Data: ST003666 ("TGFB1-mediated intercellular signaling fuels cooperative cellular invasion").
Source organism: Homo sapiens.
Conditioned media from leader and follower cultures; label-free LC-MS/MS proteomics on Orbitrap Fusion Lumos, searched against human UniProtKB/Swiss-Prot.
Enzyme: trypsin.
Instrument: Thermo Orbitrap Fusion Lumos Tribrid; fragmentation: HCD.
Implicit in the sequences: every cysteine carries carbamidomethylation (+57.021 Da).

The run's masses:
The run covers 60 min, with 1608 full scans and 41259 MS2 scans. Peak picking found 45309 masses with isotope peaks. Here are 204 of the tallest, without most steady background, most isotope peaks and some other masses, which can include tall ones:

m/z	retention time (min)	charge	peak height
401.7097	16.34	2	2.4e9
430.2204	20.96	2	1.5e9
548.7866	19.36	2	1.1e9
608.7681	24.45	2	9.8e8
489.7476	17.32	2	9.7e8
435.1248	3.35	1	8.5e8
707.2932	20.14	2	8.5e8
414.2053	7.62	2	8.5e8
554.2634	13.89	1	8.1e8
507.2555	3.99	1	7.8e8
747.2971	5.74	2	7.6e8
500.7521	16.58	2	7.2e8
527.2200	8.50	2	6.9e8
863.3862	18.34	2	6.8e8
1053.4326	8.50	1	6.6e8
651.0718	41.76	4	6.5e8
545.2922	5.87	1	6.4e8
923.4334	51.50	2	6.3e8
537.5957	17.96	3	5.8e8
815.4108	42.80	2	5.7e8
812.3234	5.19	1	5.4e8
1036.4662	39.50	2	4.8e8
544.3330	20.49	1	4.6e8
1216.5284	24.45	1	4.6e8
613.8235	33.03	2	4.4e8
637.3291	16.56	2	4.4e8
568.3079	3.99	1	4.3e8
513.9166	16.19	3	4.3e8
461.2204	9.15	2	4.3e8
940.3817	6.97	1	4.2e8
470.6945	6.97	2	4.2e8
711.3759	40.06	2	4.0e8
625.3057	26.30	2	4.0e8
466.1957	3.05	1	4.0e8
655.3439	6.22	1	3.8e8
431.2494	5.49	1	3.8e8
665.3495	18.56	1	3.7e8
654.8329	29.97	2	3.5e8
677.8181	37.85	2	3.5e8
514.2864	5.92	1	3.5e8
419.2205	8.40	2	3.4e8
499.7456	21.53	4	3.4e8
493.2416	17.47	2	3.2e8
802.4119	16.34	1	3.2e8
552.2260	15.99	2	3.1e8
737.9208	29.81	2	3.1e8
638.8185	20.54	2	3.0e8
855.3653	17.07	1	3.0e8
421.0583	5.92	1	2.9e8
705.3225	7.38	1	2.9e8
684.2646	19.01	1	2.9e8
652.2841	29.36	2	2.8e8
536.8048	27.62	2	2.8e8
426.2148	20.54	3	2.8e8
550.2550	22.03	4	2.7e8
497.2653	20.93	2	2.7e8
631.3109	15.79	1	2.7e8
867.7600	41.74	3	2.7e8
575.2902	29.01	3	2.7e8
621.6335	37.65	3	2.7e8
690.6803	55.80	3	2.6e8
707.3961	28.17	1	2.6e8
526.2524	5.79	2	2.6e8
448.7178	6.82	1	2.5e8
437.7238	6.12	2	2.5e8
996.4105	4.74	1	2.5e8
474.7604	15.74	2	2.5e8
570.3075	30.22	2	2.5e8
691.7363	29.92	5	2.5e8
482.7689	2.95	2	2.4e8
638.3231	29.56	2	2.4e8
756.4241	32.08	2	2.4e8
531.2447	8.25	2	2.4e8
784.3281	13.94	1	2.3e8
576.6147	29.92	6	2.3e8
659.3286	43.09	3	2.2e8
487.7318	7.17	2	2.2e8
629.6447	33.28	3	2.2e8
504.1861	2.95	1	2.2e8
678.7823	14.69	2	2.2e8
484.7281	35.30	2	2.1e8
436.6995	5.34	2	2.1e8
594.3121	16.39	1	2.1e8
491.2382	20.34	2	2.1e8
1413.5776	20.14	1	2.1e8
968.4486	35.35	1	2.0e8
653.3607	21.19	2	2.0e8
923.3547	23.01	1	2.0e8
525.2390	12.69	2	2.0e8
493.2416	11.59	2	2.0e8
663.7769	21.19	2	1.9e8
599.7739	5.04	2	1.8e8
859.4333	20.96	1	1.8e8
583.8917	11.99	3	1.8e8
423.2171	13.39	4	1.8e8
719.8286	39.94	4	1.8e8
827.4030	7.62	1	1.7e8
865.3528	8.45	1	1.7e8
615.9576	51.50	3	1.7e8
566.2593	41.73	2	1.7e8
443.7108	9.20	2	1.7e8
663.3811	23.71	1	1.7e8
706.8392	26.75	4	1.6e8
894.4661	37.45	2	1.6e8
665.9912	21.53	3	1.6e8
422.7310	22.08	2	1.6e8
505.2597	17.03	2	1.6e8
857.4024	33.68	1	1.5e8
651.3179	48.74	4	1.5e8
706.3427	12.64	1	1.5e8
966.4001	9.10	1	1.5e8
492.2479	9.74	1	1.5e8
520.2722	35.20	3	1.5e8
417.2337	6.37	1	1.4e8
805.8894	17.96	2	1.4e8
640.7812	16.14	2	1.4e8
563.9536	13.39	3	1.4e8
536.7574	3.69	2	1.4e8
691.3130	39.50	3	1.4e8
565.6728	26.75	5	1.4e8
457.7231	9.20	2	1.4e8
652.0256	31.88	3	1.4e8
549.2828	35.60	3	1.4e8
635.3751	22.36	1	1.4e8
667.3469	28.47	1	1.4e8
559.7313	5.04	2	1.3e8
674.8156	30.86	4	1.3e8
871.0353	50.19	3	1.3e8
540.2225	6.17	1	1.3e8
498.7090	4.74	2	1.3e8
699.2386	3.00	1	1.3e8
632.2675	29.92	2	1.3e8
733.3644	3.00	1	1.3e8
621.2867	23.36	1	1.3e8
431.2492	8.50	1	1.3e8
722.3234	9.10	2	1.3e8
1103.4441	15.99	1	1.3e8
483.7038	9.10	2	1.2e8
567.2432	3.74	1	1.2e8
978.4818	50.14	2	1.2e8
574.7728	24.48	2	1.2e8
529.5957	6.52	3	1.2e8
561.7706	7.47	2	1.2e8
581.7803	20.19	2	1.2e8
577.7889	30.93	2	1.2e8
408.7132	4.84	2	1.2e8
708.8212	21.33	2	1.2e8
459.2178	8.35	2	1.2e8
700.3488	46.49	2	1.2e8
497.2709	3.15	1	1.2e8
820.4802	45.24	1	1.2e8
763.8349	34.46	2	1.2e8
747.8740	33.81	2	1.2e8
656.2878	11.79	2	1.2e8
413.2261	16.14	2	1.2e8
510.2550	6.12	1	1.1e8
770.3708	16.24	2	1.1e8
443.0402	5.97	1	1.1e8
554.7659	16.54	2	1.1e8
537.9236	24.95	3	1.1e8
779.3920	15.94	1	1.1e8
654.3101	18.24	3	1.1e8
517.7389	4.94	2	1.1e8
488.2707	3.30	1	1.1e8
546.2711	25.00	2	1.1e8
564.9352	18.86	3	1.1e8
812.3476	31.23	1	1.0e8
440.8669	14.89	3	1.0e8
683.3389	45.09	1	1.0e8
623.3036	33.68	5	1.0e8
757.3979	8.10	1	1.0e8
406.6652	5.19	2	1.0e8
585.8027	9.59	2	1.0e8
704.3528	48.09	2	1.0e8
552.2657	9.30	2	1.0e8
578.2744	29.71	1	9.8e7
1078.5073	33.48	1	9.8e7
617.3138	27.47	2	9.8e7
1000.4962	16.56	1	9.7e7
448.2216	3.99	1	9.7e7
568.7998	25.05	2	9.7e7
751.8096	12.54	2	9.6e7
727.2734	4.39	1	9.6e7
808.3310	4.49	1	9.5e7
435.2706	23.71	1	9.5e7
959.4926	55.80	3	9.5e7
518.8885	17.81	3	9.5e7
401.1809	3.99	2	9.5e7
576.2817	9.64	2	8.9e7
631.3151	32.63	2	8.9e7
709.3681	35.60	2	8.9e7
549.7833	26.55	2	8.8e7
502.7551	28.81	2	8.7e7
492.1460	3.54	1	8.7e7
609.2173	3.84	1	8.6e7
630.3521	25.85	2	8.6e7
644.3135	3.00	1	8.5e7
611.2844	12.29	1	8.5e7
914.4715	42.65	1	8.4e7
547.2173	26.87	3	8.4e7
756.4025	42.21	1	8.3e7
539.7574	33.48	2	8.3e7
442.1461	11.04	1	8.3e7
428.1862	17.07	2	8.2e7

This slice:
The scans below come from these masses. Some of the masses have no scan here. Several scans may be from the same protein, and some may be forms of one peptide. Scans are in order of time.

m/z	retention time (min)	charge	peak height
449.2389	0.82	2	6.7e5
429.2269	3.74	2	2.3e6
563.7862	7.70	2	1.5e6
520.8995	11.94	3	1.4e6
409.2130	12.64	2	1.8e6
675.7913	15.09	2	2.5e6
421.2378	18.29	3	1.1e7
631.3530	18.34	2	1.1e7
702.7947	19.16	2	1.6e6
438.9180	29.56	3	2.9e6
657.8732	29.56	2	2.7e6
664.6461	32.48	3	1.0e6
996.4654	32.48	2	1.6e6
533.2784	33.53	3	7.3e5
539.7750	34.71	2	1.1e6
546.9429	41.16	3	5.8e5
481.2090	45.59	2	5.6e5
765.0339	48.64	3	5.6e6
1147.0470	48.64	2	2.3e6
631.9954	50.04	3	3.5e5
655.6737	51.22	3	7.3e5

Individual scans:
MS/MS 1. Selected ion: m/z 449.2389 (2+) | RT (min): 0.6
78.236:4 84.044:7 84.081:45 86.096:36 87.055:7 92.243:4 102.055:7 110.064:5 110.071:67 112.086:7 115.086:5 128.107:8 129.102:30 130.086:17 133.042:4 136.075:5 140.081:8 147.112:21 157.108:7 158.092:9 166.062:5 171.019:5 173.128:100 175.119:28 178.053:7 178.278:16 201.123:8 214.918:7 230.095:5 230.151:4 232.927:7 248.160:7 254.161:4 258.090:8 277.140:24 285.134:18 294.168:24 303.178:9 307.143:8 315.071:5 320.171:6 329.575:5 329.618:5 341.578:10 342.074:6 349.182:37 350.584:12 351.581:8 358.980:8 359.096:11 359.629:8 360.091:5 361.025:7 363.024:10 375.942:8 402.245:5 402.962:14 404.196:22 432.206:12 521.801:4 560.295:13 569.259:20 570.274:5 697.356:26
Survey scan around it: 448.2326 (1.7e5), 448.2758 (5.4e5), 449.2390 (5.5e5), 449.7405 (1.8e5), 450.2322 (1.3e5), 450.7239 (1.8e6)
Rank 1: SIHRPCK
How sure: 98%
Source protein: Microfibrillar-associated protein 2 (MFAP2, P55001)
Labelled peaks: imm K-NH3 (84.081); imm L/I (86.096); imm H (110.071); imm R-NH3 (112.086); y1-H2O (129.102); y1-NH3 (130.086); imm C(cam) (133.042); y1 (147.112); a2 (173.128); b2 (201.123); int PC-CO (230.095); int RP (254.161); int PC (258.090); int HR (294.168); y2 (307.143); b3-H2O (320.171); y5^2+ (349.182); y3 (404.196); y4 (560.295); y5 (697.356)

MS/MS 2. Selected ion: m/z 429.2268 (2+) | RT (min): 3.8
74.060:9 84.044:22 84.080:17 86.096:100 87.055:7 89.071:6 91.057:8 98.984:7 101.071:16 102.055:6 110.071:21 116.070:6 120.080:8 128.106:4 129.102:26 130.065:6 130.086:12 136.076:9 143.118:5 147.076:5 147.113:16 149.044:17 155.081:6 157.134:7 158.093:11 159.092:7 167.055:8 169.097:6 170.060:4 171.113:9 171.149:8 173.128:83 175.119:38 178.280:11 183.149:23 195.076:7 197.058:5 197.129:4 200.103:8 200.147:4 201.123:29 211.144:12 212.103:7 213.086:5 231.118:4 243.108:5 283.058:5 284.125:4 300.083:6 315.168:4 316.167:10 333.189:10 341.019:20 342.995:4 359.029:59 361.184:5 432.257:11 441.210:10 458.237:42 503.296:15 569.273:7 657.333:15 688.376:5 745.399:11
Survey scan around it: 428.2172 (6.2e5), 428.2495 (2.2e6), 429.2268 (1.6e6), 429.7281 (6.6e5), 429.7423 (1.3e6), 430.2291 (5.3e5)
Rank 1: SLAQPADR
How sure: 95%
Source protein: C-type lectin domain family 11 member A (CLEC11A, Q9Y240)
Labelled peaks: imm Q-NH3 (84.044); imm L/I (86.096); imm Q (101.071); y1-NH3 (158.093); a2 (173.128); y1 (175.119); b2 (201.123); int PAD (284.125); y3 (361.184); y4-NH3 (441.210); y4 (458.237); y5-NH3 (569.273); y6 (657.333)

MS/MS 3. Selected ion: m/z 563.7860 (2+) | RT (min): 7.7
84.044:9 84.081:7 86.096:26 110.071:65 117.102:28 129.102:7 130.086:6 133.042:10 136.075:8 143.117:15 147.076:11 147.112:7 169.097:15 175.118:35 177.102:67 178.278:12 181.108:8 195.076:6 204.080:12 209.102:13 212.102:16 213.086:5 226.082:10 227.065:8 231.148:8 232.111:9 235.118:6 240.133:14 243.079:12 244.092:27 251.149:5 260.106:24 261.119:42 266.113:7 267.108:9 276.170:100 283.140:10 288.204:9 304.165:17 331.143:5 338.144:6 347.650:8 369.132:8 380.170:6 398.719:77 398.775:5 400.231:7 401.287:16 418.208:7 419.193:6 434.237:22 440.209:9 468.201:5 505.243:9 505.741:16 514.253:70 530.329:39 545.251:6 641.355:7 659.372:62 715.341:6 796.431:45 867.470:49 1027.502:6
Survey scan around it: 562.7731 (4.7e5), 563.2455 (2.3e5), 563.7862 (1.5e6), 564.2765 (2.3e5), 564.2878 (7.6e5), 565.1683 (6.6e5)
Rank 1: VCAHEELLR
How sure: 99%
Source protein: Microfibrillar-associated protein 2 (MFAP2, P55001)
Labelled peaks: imm E-H2O (84.044); imm L/I (86.096); imm H (110.071); imm C(cam) (133.042); y1 (175.118); int AH-CO (181.108); int AH (209.102); a2 (232.111); b2 (260.106); int HE (267.108); y2 (288.204); b3 (331.143); int AHE (338.144); int CAH (369.132); y6^2+ (398.719); y3 (401.287); y7^2+ (434.237); a4 (440.209); b4 (468.201); y8-H2O^2+ (505.243); y8-NH3^2+ (505.741); y8^2+ (514.253); y4 (530.329); y5-H2O (641.355); y5 (659.372); y6 (796.431); y7 (867.470); y8 (1027.502)

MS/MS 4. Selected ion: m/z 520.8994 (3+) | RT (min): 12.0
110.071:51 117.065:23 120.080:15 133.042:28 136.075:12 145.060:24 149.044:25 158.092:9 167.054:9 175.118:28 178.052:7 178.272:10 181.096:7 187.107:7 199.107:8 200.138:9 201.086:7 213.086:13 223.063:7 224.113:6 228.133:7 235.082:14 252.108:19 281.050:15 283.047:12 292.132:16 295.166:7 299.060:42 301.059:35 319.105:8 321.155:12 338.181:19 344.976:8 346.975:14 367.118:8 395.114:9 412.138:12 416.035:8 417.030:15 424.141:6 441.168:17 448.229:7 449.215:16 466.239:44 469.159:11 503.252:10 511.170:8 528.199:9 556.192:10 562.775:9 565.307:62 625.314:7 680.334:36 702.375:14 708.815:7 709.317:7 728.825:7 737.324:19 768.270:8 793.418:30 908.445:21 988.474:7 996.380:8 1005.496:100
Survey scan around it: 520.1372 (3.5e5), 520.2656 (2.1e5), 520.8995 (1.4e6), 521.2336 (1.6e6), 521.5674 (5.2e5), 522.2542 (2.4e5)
Rank 1: SGCNHPDLDVQYR
How sure: 99%
Source protein: Urokinase plasminogen activator surface receptor (PLAUR, Q03405)
Labelled peaks: imm H (110.071); a2 (117.065); imm C(cam) (133.042); imm Y (136.075); b2 (145.060); y1-NH3 (158.092); y1 (175.118); int VQ-CO (200.138); int PD (213.086); int NH-CO (224.113); int VQ (228.133); int NH (252.108); y2-NH3 (321.155); y2 (338.181); int CNH (412.138); y3-H2O (448.229); y3-NH3 (449.215); y3 (466.239); int GCNH (469.159); y8^2+ (503.252); a5 (528.199); b5 (556.192); y9-H2O^2+ (562.775); y4 (565.307); y5 (680.334); y11^2+ (708.815); y11^2+ 13C (709.317); y12^2+ (737.324); b7 (768.270); y6 (793.418); y7 (908.445); y8-NH3 (988.474); b9 (996.380); y8 (1005.496)

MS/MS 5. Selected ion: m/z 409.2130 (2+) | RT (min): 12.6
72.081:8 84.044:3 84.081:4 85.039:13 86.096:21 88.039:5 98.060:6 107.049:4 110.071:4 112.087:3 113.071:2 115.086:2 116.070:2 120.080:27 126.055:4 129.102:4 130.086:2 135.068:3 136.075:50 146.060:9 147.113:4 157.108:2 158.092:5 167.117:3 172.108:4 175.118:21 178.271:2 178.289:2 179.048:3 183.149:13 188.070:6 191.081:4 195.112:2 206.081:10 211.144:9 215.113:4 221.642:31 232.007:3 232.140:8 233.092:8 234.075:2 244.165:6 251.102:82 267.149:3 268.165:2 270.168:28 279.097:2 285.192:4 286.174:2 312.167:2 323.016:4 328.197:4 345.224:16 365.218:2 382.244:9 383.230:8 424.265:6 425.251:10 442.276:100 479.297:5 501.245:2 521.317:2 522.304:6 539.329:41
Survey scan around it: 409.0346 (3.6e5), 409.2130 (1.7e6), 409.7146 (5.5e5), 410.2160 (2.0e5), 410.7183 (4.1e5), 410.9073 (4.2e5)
Rank 1: DYPPLGR
How sure: 99%
Source protein: Elongation factor 1-alpha 1 (EEF1A1, P68104) (or a close relative)
Labelled peaks: imm L/I (86.096); a1 (88.039); imm R-NH3 (112.087); imm Y (136.075); y1-H2O (157.108); y1-NH3 (158.092); int PP-CO (167.117); y1 (175.118); int PL-CO (183.149); int PP (195.112); int PL (211.144); y2-NH3 (215.113); y4^2+ (221.642); y2 (232.140); a2 (251.102); int PLG (268.165); y5^2+ (270.168); b2 (279.097); y3-NH3 (328.197); y3 (345.224); int PPLG (365.218); y4-H2O (424.265); y4-NH3 (425.251); y4 (442.276); y5-NH3 (522.304); y5 (539.329)

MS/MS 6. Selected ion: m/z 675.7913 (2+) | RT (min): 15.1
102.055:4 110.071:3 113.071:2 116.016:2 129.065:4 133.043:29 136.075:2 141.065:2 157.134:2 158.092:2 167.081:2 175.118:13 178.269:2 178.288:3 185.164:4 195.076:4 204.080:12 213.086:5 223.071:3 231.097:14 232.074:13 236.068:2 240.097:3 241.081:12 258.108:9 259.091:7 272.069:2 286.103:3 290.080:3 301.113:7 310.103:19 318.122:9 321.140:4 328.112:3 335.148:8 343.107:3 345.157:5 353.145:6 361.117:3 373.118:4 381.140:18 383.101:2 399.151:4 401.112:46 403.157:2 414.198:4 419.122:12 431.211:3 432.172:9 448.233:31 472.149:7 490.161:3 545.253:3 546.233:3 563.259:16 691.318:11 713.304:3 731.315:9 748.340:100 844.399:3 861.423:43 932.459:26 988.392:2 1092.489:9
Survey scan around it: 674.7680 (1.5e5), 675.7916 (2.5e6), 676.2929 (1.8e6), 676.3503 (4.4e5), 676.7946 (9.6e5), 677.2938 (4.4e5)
Rank 1: EECALGQDLCR
How sure: 99%
Source protein: Urokinase plasminogen activator surface receptor (PLAUR, Q03405)
Labelled peaks: a1 (102.055); imm C(cam) (133.043); y1-NH3 (158.092); y1 (175.118); int CA-CO (204.080); a2 (231.097); int CA (232.074); b2-H2O (241.081); b2 (259.091); int EC-H2O (272.069); int EC (290.080); int GQD (301.113); y2-NH3 (318.122); y2 (335.148); int ECA-H2O (343.107); int CAL (345.157); int ECA (361.117); b3-H2O (401.112); int LGQD (414.198); b3 (419.122); y7^2+ (431.211); y3 (448.233); b4-H2O (472.149); b4 (490.161); y4-H2O (545.253); y4-NH3 (546.233); y4 (563.259); y5 (691.318); y6-NH3 (731.315); y6 (748.340); y7-NH3 (844.399); y7 (861.423); y8 (932.459); y9 (1092.489)

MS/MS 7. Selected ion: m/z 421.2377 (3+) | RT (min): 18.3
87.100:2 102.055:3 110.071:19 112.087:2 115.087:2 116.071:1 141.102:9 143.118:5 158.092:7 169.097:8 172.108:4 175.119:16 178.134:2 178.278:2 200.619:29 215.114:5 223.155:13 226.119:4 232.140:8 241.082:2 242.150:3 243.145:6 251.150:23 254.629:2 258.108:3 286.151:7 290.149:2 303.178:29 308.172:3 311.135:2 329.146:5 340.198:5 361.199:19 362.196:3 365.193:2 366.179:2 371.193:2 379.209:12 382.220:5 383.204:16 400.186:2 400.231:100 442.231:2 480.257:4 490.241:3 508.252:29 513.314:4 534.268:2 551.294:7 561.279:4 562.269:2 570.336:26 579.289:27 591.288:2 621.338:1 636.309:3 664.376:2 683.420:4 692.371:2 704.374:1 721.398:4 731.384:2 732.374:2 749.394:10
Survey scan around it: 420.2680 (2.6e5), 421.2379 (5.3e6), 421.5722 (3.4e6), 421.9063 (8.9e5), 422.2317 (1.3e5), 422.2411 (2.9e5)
Rank 1: HLQEALGLPAGR
How sure: 99%
Source protein: C-type lectin domain family 11 member A (CLEC11A, Q9Y240)
Labelled peaks: imm E (102.055); imm H (110.071); imm R-NH3 (112.087); int PA-CO (141.102); y1-NH3 (158.092); int PA (169.097); y1 (175.119); y4^2+ (200.619); y2-NH3 (215.114); a2 (223.155); int PAG (226.119); y2 (232.140); int LQ (242.150); b2 (251.150); b4^2+ (254.629); int QE (258.108); y3-NH3 (286.151); b5^2+ (290.149); y3 (303.178); int QEA-H2O (311.135); int QEA (329.146); b3-H2O (361.199); int LQE (371.193); b3 (379.209); y4-H2O (382.220); y4-NH3 (383.204); y4 (400.231); int LQEA (442.231); a4 (480.257); b4-H2O (490.241); b4 (508.252); y5 (513.314); a5 (551.294); b5-H2O (561.279); y6 (570.336); b5 (579.289); a6 (664.376); y7 (683.420); b6 (692.371); a7 (721.398); b7-H2O (731.384); b7-NH3 (732.374); b7 (749.394)

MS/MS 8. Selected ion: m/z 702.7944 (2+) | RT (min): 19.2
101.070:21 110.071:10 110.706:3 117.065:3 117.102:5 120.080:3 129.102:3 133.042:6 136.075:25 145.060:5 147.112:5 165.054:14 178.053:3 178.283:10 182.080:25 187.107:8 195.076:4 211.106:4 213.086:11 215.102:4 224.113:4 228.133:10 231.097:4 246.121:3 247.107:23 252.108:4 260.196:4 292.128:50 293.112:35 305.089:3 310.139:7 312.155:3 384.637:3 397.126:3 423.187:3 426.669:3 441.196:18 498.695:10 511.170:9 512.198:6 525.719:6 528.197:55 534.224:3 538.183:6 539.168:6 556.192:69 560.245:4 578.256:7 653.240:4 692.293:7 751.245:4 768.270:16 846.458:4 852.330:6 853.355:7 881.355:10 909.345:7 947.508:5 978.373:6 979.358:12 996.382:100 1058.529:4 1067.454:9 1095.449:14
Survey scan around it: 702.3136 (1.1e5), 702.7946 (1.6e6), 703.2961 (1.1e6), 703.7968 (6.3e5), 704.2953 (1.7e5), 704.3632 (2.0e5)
Against scan 4, this peptide measures about 156.10 Da lighter. Shared peaks include scan 4's b2, b5, b7 and b9. Moved by the same mass: scan 4's y2 to 182.080 (y1 here), y3 to 310.139 (y2 here).
Rank 1: SGCNHPDLDVQY
How sure: 99%
Source protein: Urokinase plasminogen activator surface receptor (PLAUR, Q03405)
Labelled peaks: imm Q (101.070); imm H (110.071); a2 (117.065); imm C(cam) (133.042); imm Y (136.075); b2 (145.060); y1 (182.080); int DV-CO (187.107); int PD (213.086); int DV (215.102); int NH-CO (224.113); int VQ (228.133); int NH (252.108); y2-H2O (292.128); y2-NH3 (293.112); b3 (305.089); y2 (310.139); b7^2+ (384.637); int PDLD (441.196); b9^2+ (498.695); a5 (528.197); b5-H2O (538.183); b5-NH3 (539.168); b5 (556.192); b6 (653.240); b7-NH3 (751.245); b7 (768.270); a8 (853.355); b8 (881.355); b9-H2O (978.373); b9-NH3 (979.358); b9 (996.382); a10 (1067.454); b10 (1095.449)

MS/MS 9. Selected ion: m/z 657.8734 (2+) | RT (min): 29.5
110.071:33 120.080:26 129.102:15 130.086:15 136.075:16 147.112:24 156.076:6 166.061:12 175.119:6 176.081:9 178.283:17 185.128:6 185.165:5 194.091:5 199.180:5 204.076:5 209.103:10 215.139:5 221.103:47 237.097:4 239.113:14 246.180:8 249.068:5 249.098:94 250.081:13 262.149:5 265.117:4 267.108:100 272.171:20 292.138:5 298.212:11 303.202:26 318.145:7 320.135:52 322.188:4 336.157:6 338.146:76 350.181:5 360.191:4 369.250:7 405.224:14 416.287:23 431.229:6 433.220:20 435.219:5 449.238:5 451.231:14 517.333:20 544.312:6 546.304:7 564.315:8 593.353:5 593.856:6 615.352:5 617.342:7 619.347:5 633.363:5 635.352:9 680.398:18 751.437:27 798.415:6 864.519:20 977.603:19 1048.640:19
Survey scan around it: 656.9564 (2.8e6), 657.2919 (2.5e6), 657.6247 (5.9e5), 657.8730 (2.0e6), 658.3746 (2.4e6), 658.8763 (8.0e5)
Rank 1: EHALLAYTLGVK
How sure: 99%
Source protein: Elongation factor 1-alpha 1 (EEF1A1, P68104) (or a close relative)
Labelled peaks: imm H (110.071); y1-H2O (129.102); y1-NH3 (130.086); imm Y (136.075); y1 (147.112); int AL (185.128); int HA (209.103); int TL (215.139); a2 (239.113); y2 (246.180); b2-H2O (249.098); int YT (265.117); b2 (267.108); int ALL (298.212); y3 (303.202); int AYT-H2O (318.145); b3-H2O (320.135); int HAL (322.188); int AYT (336.157); b3 (338.146); int ALLA (369.250); y4 (416.287); b4-H2O (433.220); int LAYT (449.238); b4 (451.231); y5 (517.333); b5-H2O (546.304); b5 (564.315); y11^2+ (593.353); y11^2+ 13C (593.856); b6-H2O (617.342); b6 (635.352); y6 (680.398); y7 (751.437); b7 (798.415); y8 (864.519); y9 (977.603); y10 (1048.640)

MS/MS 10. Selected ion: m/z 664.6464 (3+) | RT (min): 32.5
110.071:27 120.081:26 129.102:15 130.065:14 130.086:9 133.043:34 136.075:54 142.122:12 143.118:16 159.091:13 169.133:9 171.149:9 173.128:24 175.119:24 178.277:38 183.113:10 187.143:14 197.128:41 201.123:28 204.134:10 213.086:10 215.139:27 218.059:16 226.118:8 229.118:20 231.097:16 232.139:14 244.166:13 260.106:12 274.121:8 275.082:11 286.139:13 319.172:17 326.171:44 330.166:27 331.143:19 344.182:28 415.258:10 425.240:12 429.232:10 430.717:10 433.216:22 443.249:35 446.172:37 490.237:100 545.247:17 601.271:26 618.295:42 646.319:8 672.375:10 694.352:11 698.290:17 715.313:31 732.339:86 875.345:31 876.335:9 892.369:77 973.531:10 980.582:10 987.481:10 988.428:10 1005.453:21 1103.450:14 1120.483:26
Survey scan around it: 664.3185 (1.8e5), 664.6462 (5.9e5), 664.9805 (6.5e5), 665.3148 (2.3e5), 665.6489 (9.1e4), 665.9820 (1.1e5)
Rank 1: LTEVVCGLDLCNQGNSGR
How sure: 99%
Source protein: Urokinase plasminogen activator surface receptor (PLAUR, Q03405)
Labelled peaks: imm C(cam) (133.043); y1 (175.119); a2 (187.143); b2-H2O (197.128); int EV-CO (201.123); int TE-H2O (213.086); b2 (215.139); int CG (218.059); int EV (229.118); int TE (231.097); y2 (232.139); int VC (260.106); int LC (274.121); int CN (275.082); int GLD (286.139); y3 (319.172); b3-H2O (326.171); int TEV (330.166); int CGL (331.143); b3 (344.182); a4 (415.258); b4-H2O (425.240); int TEVV (429.232); y4 (433.216); b4 (443.249); int CGLD (446.172); y5 (490.237); y6-NH3 (601.271); y6 (618.295); y7-NH3 (715.313); y7 (732.339); y8-NH3 (875.345); y8 (892.369); b9 (987.481); y9-NH3 (988.428); y9 (1005.453); y10-NH3 (1103.450); y10 (1120.483)

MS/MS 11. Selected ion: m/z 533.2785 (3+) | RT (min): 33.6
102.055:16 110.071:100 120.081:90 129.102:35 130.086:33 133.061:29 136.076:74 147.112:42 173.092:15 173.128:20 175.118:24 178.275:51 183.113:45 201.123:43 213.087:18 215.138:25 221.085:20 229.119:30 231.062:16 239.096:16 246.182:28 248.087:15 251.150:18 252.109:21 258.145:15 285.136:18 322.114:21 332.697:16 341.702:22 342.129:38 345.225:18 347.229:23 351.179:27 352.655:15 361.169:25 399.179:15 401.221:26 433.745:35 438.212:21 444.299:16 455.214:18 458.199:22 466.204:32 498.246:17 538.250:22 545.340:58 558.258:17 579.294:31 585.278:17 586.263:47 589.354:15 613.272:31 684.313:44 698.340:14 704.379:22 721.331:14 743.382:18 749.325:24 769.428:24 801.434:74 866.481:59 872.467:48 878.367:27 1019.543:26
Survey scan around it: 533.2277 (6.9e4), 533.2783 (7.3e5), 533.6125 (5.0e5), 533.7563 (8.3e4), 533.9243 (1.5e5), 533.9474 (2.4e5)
Rank 1: LDVNHFAPDELTVK
How sure: 99%
Source protein: Heat shock protein beta-1 (HSPB1, P04792)
Labelled peaks: imm E (102.055); imm H (110.071); imm F (120.081); y1-H2O (129.102); y1-NH3 (130.086); y1 (147.112); a2 (201.123); b2 (229.119); y2 (246.182); int PDE (342.129); y3 (347.229); int VNH (351.179); int NHF (399.179); y7^2+ (401.221); int PDEL (455.214); int DVNH (466.204); int VNHF (498.246); b5 (579.294); y5 (589.354); y6 (704.379); y7 (801.434); y8 (872.467); y9 (1019.543)

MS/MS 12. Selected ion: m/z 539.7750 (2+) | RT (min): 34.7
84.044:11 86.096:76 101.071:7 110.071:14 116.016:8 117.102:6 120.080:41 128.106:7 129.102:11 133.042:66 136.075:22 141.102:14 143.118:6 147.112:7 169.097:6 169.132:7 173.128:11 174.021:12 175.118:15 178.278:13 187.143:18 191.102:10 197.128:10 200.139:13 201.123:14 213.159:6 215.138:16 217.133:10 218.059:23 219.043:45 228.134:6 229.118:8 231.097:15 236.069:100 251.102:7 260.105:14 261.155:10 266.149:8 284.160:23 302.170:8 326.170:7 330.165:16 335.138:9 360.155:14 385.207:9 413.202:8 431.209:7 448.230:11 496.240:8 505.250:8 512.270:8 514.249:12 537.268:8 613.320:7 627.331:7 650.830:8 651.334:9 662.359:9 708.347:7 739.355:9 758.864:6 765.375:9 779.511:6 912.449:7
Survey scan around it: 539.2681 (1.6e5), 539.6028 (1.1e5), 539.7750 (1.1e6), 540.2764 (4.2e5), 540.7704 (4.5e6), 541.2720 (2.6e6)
Rank 1: ITSLTEVVCG
How sure: 60%
Source protein: Urokinase plasminogen activator surface receptor (PLAUR, Q03405), if the peptide is right
Labelled peaks: imm E-H2O (84.044); imm L/I (86.096); imm C(cam) (133.042); a2 (187.143); b2-H2O (197.128); b2 (215.138); y2-H2O (218.059); y2 (236.069); b3-H2O (284.160); b3 (302.170); int TEV (330.165); y3 (335.138); b6-H2O (627.331)

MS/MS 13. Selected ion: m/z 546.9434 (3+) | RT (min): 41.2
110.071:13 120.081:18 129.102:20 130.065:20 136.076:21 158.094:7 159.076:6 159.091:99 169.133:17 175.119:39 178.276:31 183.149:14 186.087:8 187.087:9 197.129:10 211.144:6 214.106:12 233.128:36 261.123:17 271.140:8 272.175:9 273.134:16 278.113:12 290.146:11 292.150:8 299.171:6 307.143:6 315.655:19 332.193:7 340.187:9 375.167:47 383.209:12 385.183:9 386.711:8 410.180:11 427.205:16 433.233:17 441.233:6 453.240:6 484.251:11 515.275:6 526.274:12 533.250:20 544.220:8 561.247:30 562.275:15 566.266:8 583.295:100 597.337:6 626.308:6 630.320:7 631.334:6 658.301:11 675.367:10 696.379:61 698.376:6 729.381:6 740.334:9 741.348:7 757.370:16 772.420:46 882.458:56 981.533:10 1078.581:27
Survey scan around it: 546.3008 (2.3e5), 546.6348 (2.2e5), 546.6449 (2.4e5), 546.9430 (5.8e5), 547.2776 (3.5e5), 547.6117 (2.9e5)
Rank 1: PYNWPVWLGVHDR
How sure: 99%
Source protein: C-type lectin domain family 11 member A (CLEC11A, Q9Y240)
Labelled peaks: imm H (110.071); imm Y (136.076); y1-NH3 (158.094); imm W (159.091); int PV-CO (169.133); y1 (175.119); int PV (197.129); y3^2+ (214.106); a2 (233.128); b2 (261.123); int YN (278.113); y2 (290.146); y5^2+ (292.150); b3 (375.167); int WPV (383.209); y3-NH3 (410.180); y3 (427.205); y4 (526.274); a4 (533.250); b4-NH3 (544.220); b4 (561.247); y5-NH3 (566.266); y5 (583.295); b5 (658.301); y6 (696.379); b6-NH3 (740.334); b6 (757.370); y7 (882.458); y8 (981.533); y9 (1078.581)

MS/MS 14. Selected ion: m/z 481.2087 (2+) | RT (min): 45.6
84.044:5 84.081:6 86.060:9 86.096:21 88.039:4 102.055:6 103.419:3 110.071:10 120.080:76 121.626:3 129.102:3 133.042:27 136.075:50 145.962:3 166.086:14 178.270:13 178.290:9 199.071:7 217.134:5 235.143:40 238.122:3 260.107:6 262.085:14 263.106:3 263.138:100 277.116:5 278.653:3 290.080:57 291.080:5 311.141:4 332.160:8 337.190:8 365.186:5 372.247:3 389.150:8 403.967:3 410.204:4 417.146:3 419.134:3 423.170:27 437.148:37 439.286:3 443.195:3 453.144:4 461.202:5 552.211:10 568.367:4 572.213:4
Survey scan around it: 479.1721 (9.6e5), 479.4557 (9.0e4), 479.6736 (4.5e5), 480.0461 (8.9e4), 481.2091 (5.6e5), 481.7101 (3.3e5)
Rank 1: YVCEFPF
How sure: 65%
Source protein: C-type lectin domain family 11 member A (CLEC11A, Q9Y240), if the peptide is right
Labelled peaks: imm E-H2O (84.044); imm E (102.055); imm F (120.080); imm C(cam) (133.042); imm Y (136.075); y1 (166.086); a2 (235.143); int VC (260.107); int CE-CO (262.085); b2 (263.138); int EF (277.116); int CE (290.080); int VCE (389.150); y3 (410.204); b3 (423.170); int CEF (437.148); b4 (552.211)

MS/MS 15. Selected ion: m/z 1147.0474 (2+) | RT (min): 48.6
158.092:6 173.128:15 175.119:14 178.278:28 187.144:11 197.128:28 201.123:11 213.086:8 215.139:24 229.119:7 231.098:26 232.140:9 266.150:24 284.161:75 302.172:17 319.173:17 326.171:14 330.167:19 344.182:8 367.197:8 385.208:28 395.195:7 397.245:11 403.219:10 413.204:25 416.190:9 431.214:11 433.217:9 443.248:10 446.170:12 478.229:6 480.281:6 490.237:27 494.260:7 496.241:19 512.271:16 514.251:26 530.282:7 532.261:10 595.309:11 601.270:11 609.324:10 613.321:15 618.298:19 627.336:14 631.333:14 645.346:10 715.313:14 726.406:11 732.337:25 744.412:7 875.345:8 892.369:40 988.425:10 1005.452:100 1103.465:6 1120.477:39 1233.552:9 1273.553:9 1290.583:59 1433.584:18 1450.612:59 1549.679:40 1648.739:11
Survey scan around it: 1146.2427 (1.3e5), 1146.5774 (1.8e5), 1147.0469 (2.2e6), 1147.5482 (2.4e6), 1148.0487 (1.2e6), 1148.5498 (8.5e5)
Against scan 10, the neutral mass is about 301.16 Da heavier. The peaks in common include that scan's y3, y4, y5, y6, y7, y8, y9 and y10. Moved by the same mass: scan 10's b3 to 645.346 (b6 here), b4 to 744.412 (b7 here).
Rank 1: ITSLTEVVCGLDLCNQGNSGR
How sure: 99%
Source protein: Urokinase plasminogen activator surface receptor (PLAUR, Q03405)
Labelled peaks: y1-NH3 (158.092); int SL-CO (173.128); y1 (175.119); a2 (187.144); b2-H2O (197.128); int SL (201.123); int TE-H2O (213.086); b2 (215.139); int EV (229.119); int TE (231.098); y2 (232.140); b3-H2O (284.161); b3 (302.172); y3 (319.173); int LTE-H2O (326.171); int TEV (330.167); int LTE (344.182); b4-H2O (397.245); int TSLT (403.219); y4-NH3 (416.190); int SLTE (431.214); y4 (433.217); int LTEV (443.248); int CGLD (446.170); y5 (490.237); y6-NH3 (601.270); y6 (618.298); b6-H2O (627.336); b6 (645.346); y7-NH3 (715.313); b7-H2O (726.406); y7 (732.337); b7 (744.412); y8-NH3 (875.345); y8 (892.369); y9-NH3 (988.425); y9 (1005.452); y10 (1120.477); y11 (1233.552); y12-NH3 (1273.553); y12 (1290.583); y13-NH3 (1433.584); y13 (1450.612); y14 (1549.679); y15 (1648.739)

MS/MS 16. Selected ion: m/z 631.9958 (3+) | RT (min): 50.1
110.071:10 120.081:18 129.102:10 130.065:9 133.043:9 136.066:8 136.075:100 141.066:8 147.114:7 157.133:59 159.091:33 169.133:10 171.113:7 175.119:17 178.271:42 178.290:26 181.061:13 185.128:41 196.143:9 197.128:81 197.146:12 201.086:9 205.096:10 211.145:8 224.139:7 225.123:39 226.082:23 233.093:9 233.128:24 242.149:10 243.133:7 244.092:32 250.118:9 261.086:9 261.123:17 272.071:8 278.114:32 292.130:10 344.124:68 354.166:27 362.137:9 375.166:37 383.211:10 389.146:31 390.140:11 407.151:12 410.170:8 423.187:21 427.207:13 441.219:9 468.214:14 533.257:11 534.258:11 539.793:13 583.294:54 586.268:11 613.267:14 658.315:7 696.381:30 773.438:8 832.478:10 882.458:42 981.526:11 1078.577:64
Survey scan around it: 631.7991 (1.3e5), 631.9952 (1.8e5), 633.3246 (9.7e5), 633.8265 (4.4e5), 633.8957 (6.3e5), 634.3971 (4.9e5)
Compared with scan 13, this peptide measures about 255.16 Da heavier. Recurring here: that scan's y1, y3, y5, y6, y7, y8 and y9.
Rank 1: ALAPYNWPVWLGVHDR
How sure: 99%
Source protein: C-type lectin domain family 11 member A (CLEC11A, Q9Y240)
Labelled peaks: imm H (110.071); imm Y (136.075); a2 (157.133); imm W (159.091); y1 (175.119); b2 (185.128); int PYN (375.166); int WPV (383.211); y3 (427.207); y9^2+ (539.793); y5 (583.294); y6 (696.381); y7 (882.458); y8 (981.526); y9 (1078.577)

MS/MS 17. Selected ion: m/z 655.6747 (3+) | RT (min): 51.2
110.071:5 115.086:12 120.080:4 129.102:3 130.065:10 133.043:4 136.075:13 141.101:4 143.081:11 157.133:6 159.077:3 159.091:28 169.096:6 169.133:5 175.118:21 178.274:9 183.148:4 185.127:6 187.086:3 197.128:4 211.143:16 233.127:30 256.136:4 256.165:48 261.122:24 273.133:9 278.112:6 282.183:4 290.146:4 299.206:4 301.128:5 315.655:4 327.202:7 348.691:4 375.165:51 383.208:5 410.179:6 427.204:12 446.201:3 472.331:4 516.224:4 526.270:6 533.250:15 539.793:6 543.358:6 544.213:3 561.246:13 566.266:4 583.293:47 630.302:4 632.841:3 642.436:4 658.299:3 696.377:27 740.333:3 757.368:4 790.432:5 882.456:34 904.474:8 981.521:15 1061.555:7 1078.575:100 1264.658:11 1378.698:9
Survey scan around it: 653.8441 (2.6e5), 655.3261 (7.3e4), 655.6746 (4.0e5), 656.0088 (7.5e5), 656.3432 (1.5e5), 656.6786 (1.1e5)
Against scan 16, this peptide measures about 71.04 Da heavier. Recurring here: scan 16's y1, y3, y5, y6, y7, y8, y9 and y9^2+. Shifted by that mass: that scan's b2 to 256.165 (b3 here).
Rank 1: AALAPYNWPVWLGVHDR
How sure: 99%
Source protein: C-type lectin domain family 11 member A (CLEC11A, Q9Y240)
Labelled peaks: imm H (110.071); a2 (115.086); imm Y (136.075); int AP-CO (141.101); b2 (143.081); int AL-CO (157.133); imm W (159.091); int AP (169.096); int PV-CO (169.133); y1 (175.118); int AL (185.127); int PV (197.128); int PY-CO (233.127); b3 (256.165); int PY (261.122); int NW-CO (273.133); int YN (278.112); int LAP (282.183); y2 (290.146); a4 (299.206); int NW (301.128); b4 (327.202); y6^2+ (348.691); int PYN (375.165); int WPV (383.208); y3-NH3 (410.179); y3 (427.204); int APYN (446.201); y4 (526.270); y9^2+ (539.793); int PYNW (561.246); y5-NH3 (566.266); y5 (583.293); int PYNWP (658.299); y6 (696.377); int PYNWPV (757.368); y7 (882.456); y8 (981.521); y9-NH3 (1061.555); y9 (1078.575); y10 (1264.658); y11 (1378.698)

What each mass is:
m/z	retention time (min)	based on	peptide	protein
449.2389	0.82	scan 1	SIHRPCK	MFAP2
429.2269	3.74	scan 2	SLAQPADR	CLEC11A
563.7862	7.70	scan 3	VCAHEELLR	MFAP2
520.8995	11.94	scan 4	SGCNHPDLDVQYR	PLAUR
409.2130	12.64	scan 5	DYPPLGR	EEF1A1 (or a close relative)
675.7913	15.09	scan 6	EECALGQDLCR	PLAUR
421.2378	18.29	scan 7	HLQEALGLPAGR	CLEC11A
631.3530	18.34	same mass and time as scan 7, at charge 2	HLQEALGLPAGR	CLEC11A
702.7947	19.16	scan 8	SGCNHPDLDVQY	PLAUR
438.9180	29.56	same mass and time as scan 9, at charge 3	EHALLAYTLGVK	EEF1A1 (or a close relative)
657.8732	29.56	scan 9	EHALLAYTLGVK	EEF1A1 (or a close relative)
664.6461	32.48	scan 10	LTEVVCGLDLCNQGNSGR	PLAUR
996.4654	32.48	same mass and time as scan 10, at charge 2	LTEVVCGLDLCNQGNSGR	PLAUR
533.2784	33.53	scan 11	LDVNHFAPDELTVK	HSPB1
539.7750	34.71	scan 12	ITSLTEVVCG (uncertain)	PLAUR, if the peptide is right
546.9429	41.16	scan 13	PYNWPVWLGVHDR	CLEC11A
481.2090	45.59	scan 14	YVCEFPF (uncertain)	CLEC11A, if the peptide is right
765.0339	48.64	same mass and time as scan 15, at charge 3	ITSLTEVVCGLDLCNQGNSGR	PLAUR
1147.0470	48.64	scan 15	ITSLTEVVCGLDLCNQGNSGR	PLAUR
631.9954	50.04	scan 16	ALAPYNWPVWLGVHDR	CLEC11A
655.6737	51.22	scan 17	AALAPYNWPVWLGVHDR	CLEC11A

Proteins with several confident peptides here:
- Scans 1 and 3: 2 peptides of Microfibrillar-associated protein 2 (MFAP2, P55001). These scans cover residues 109-115 and 141-149 of its 183 residues.
- Scans 2, 7, 13, 16 and 17: 5 peptides of C-type lectin domain family 11 member A (CLEC11A, Q9Y240). These scans cover residues 50-61, 210-217 and 229-245 of its 323 residues. Scan 14 may belong here too.
- Scans 4, 6, 8, 10 and 15: 5 peptides of Urokinase plasminogen activator surface receptor (PLAUR, Q03405). These scans cover residues 37-47, 85-105 and 291-303 of its 335 residues. Scan 12 may belong here too.
- Scans 5 and 9: 2 peptides of Elongation factor 1-alpha 1 (EEF1A1, P68104). These scans cover residues 135-146 and 417-423 of its 462 residues. Each could also come from a close relative.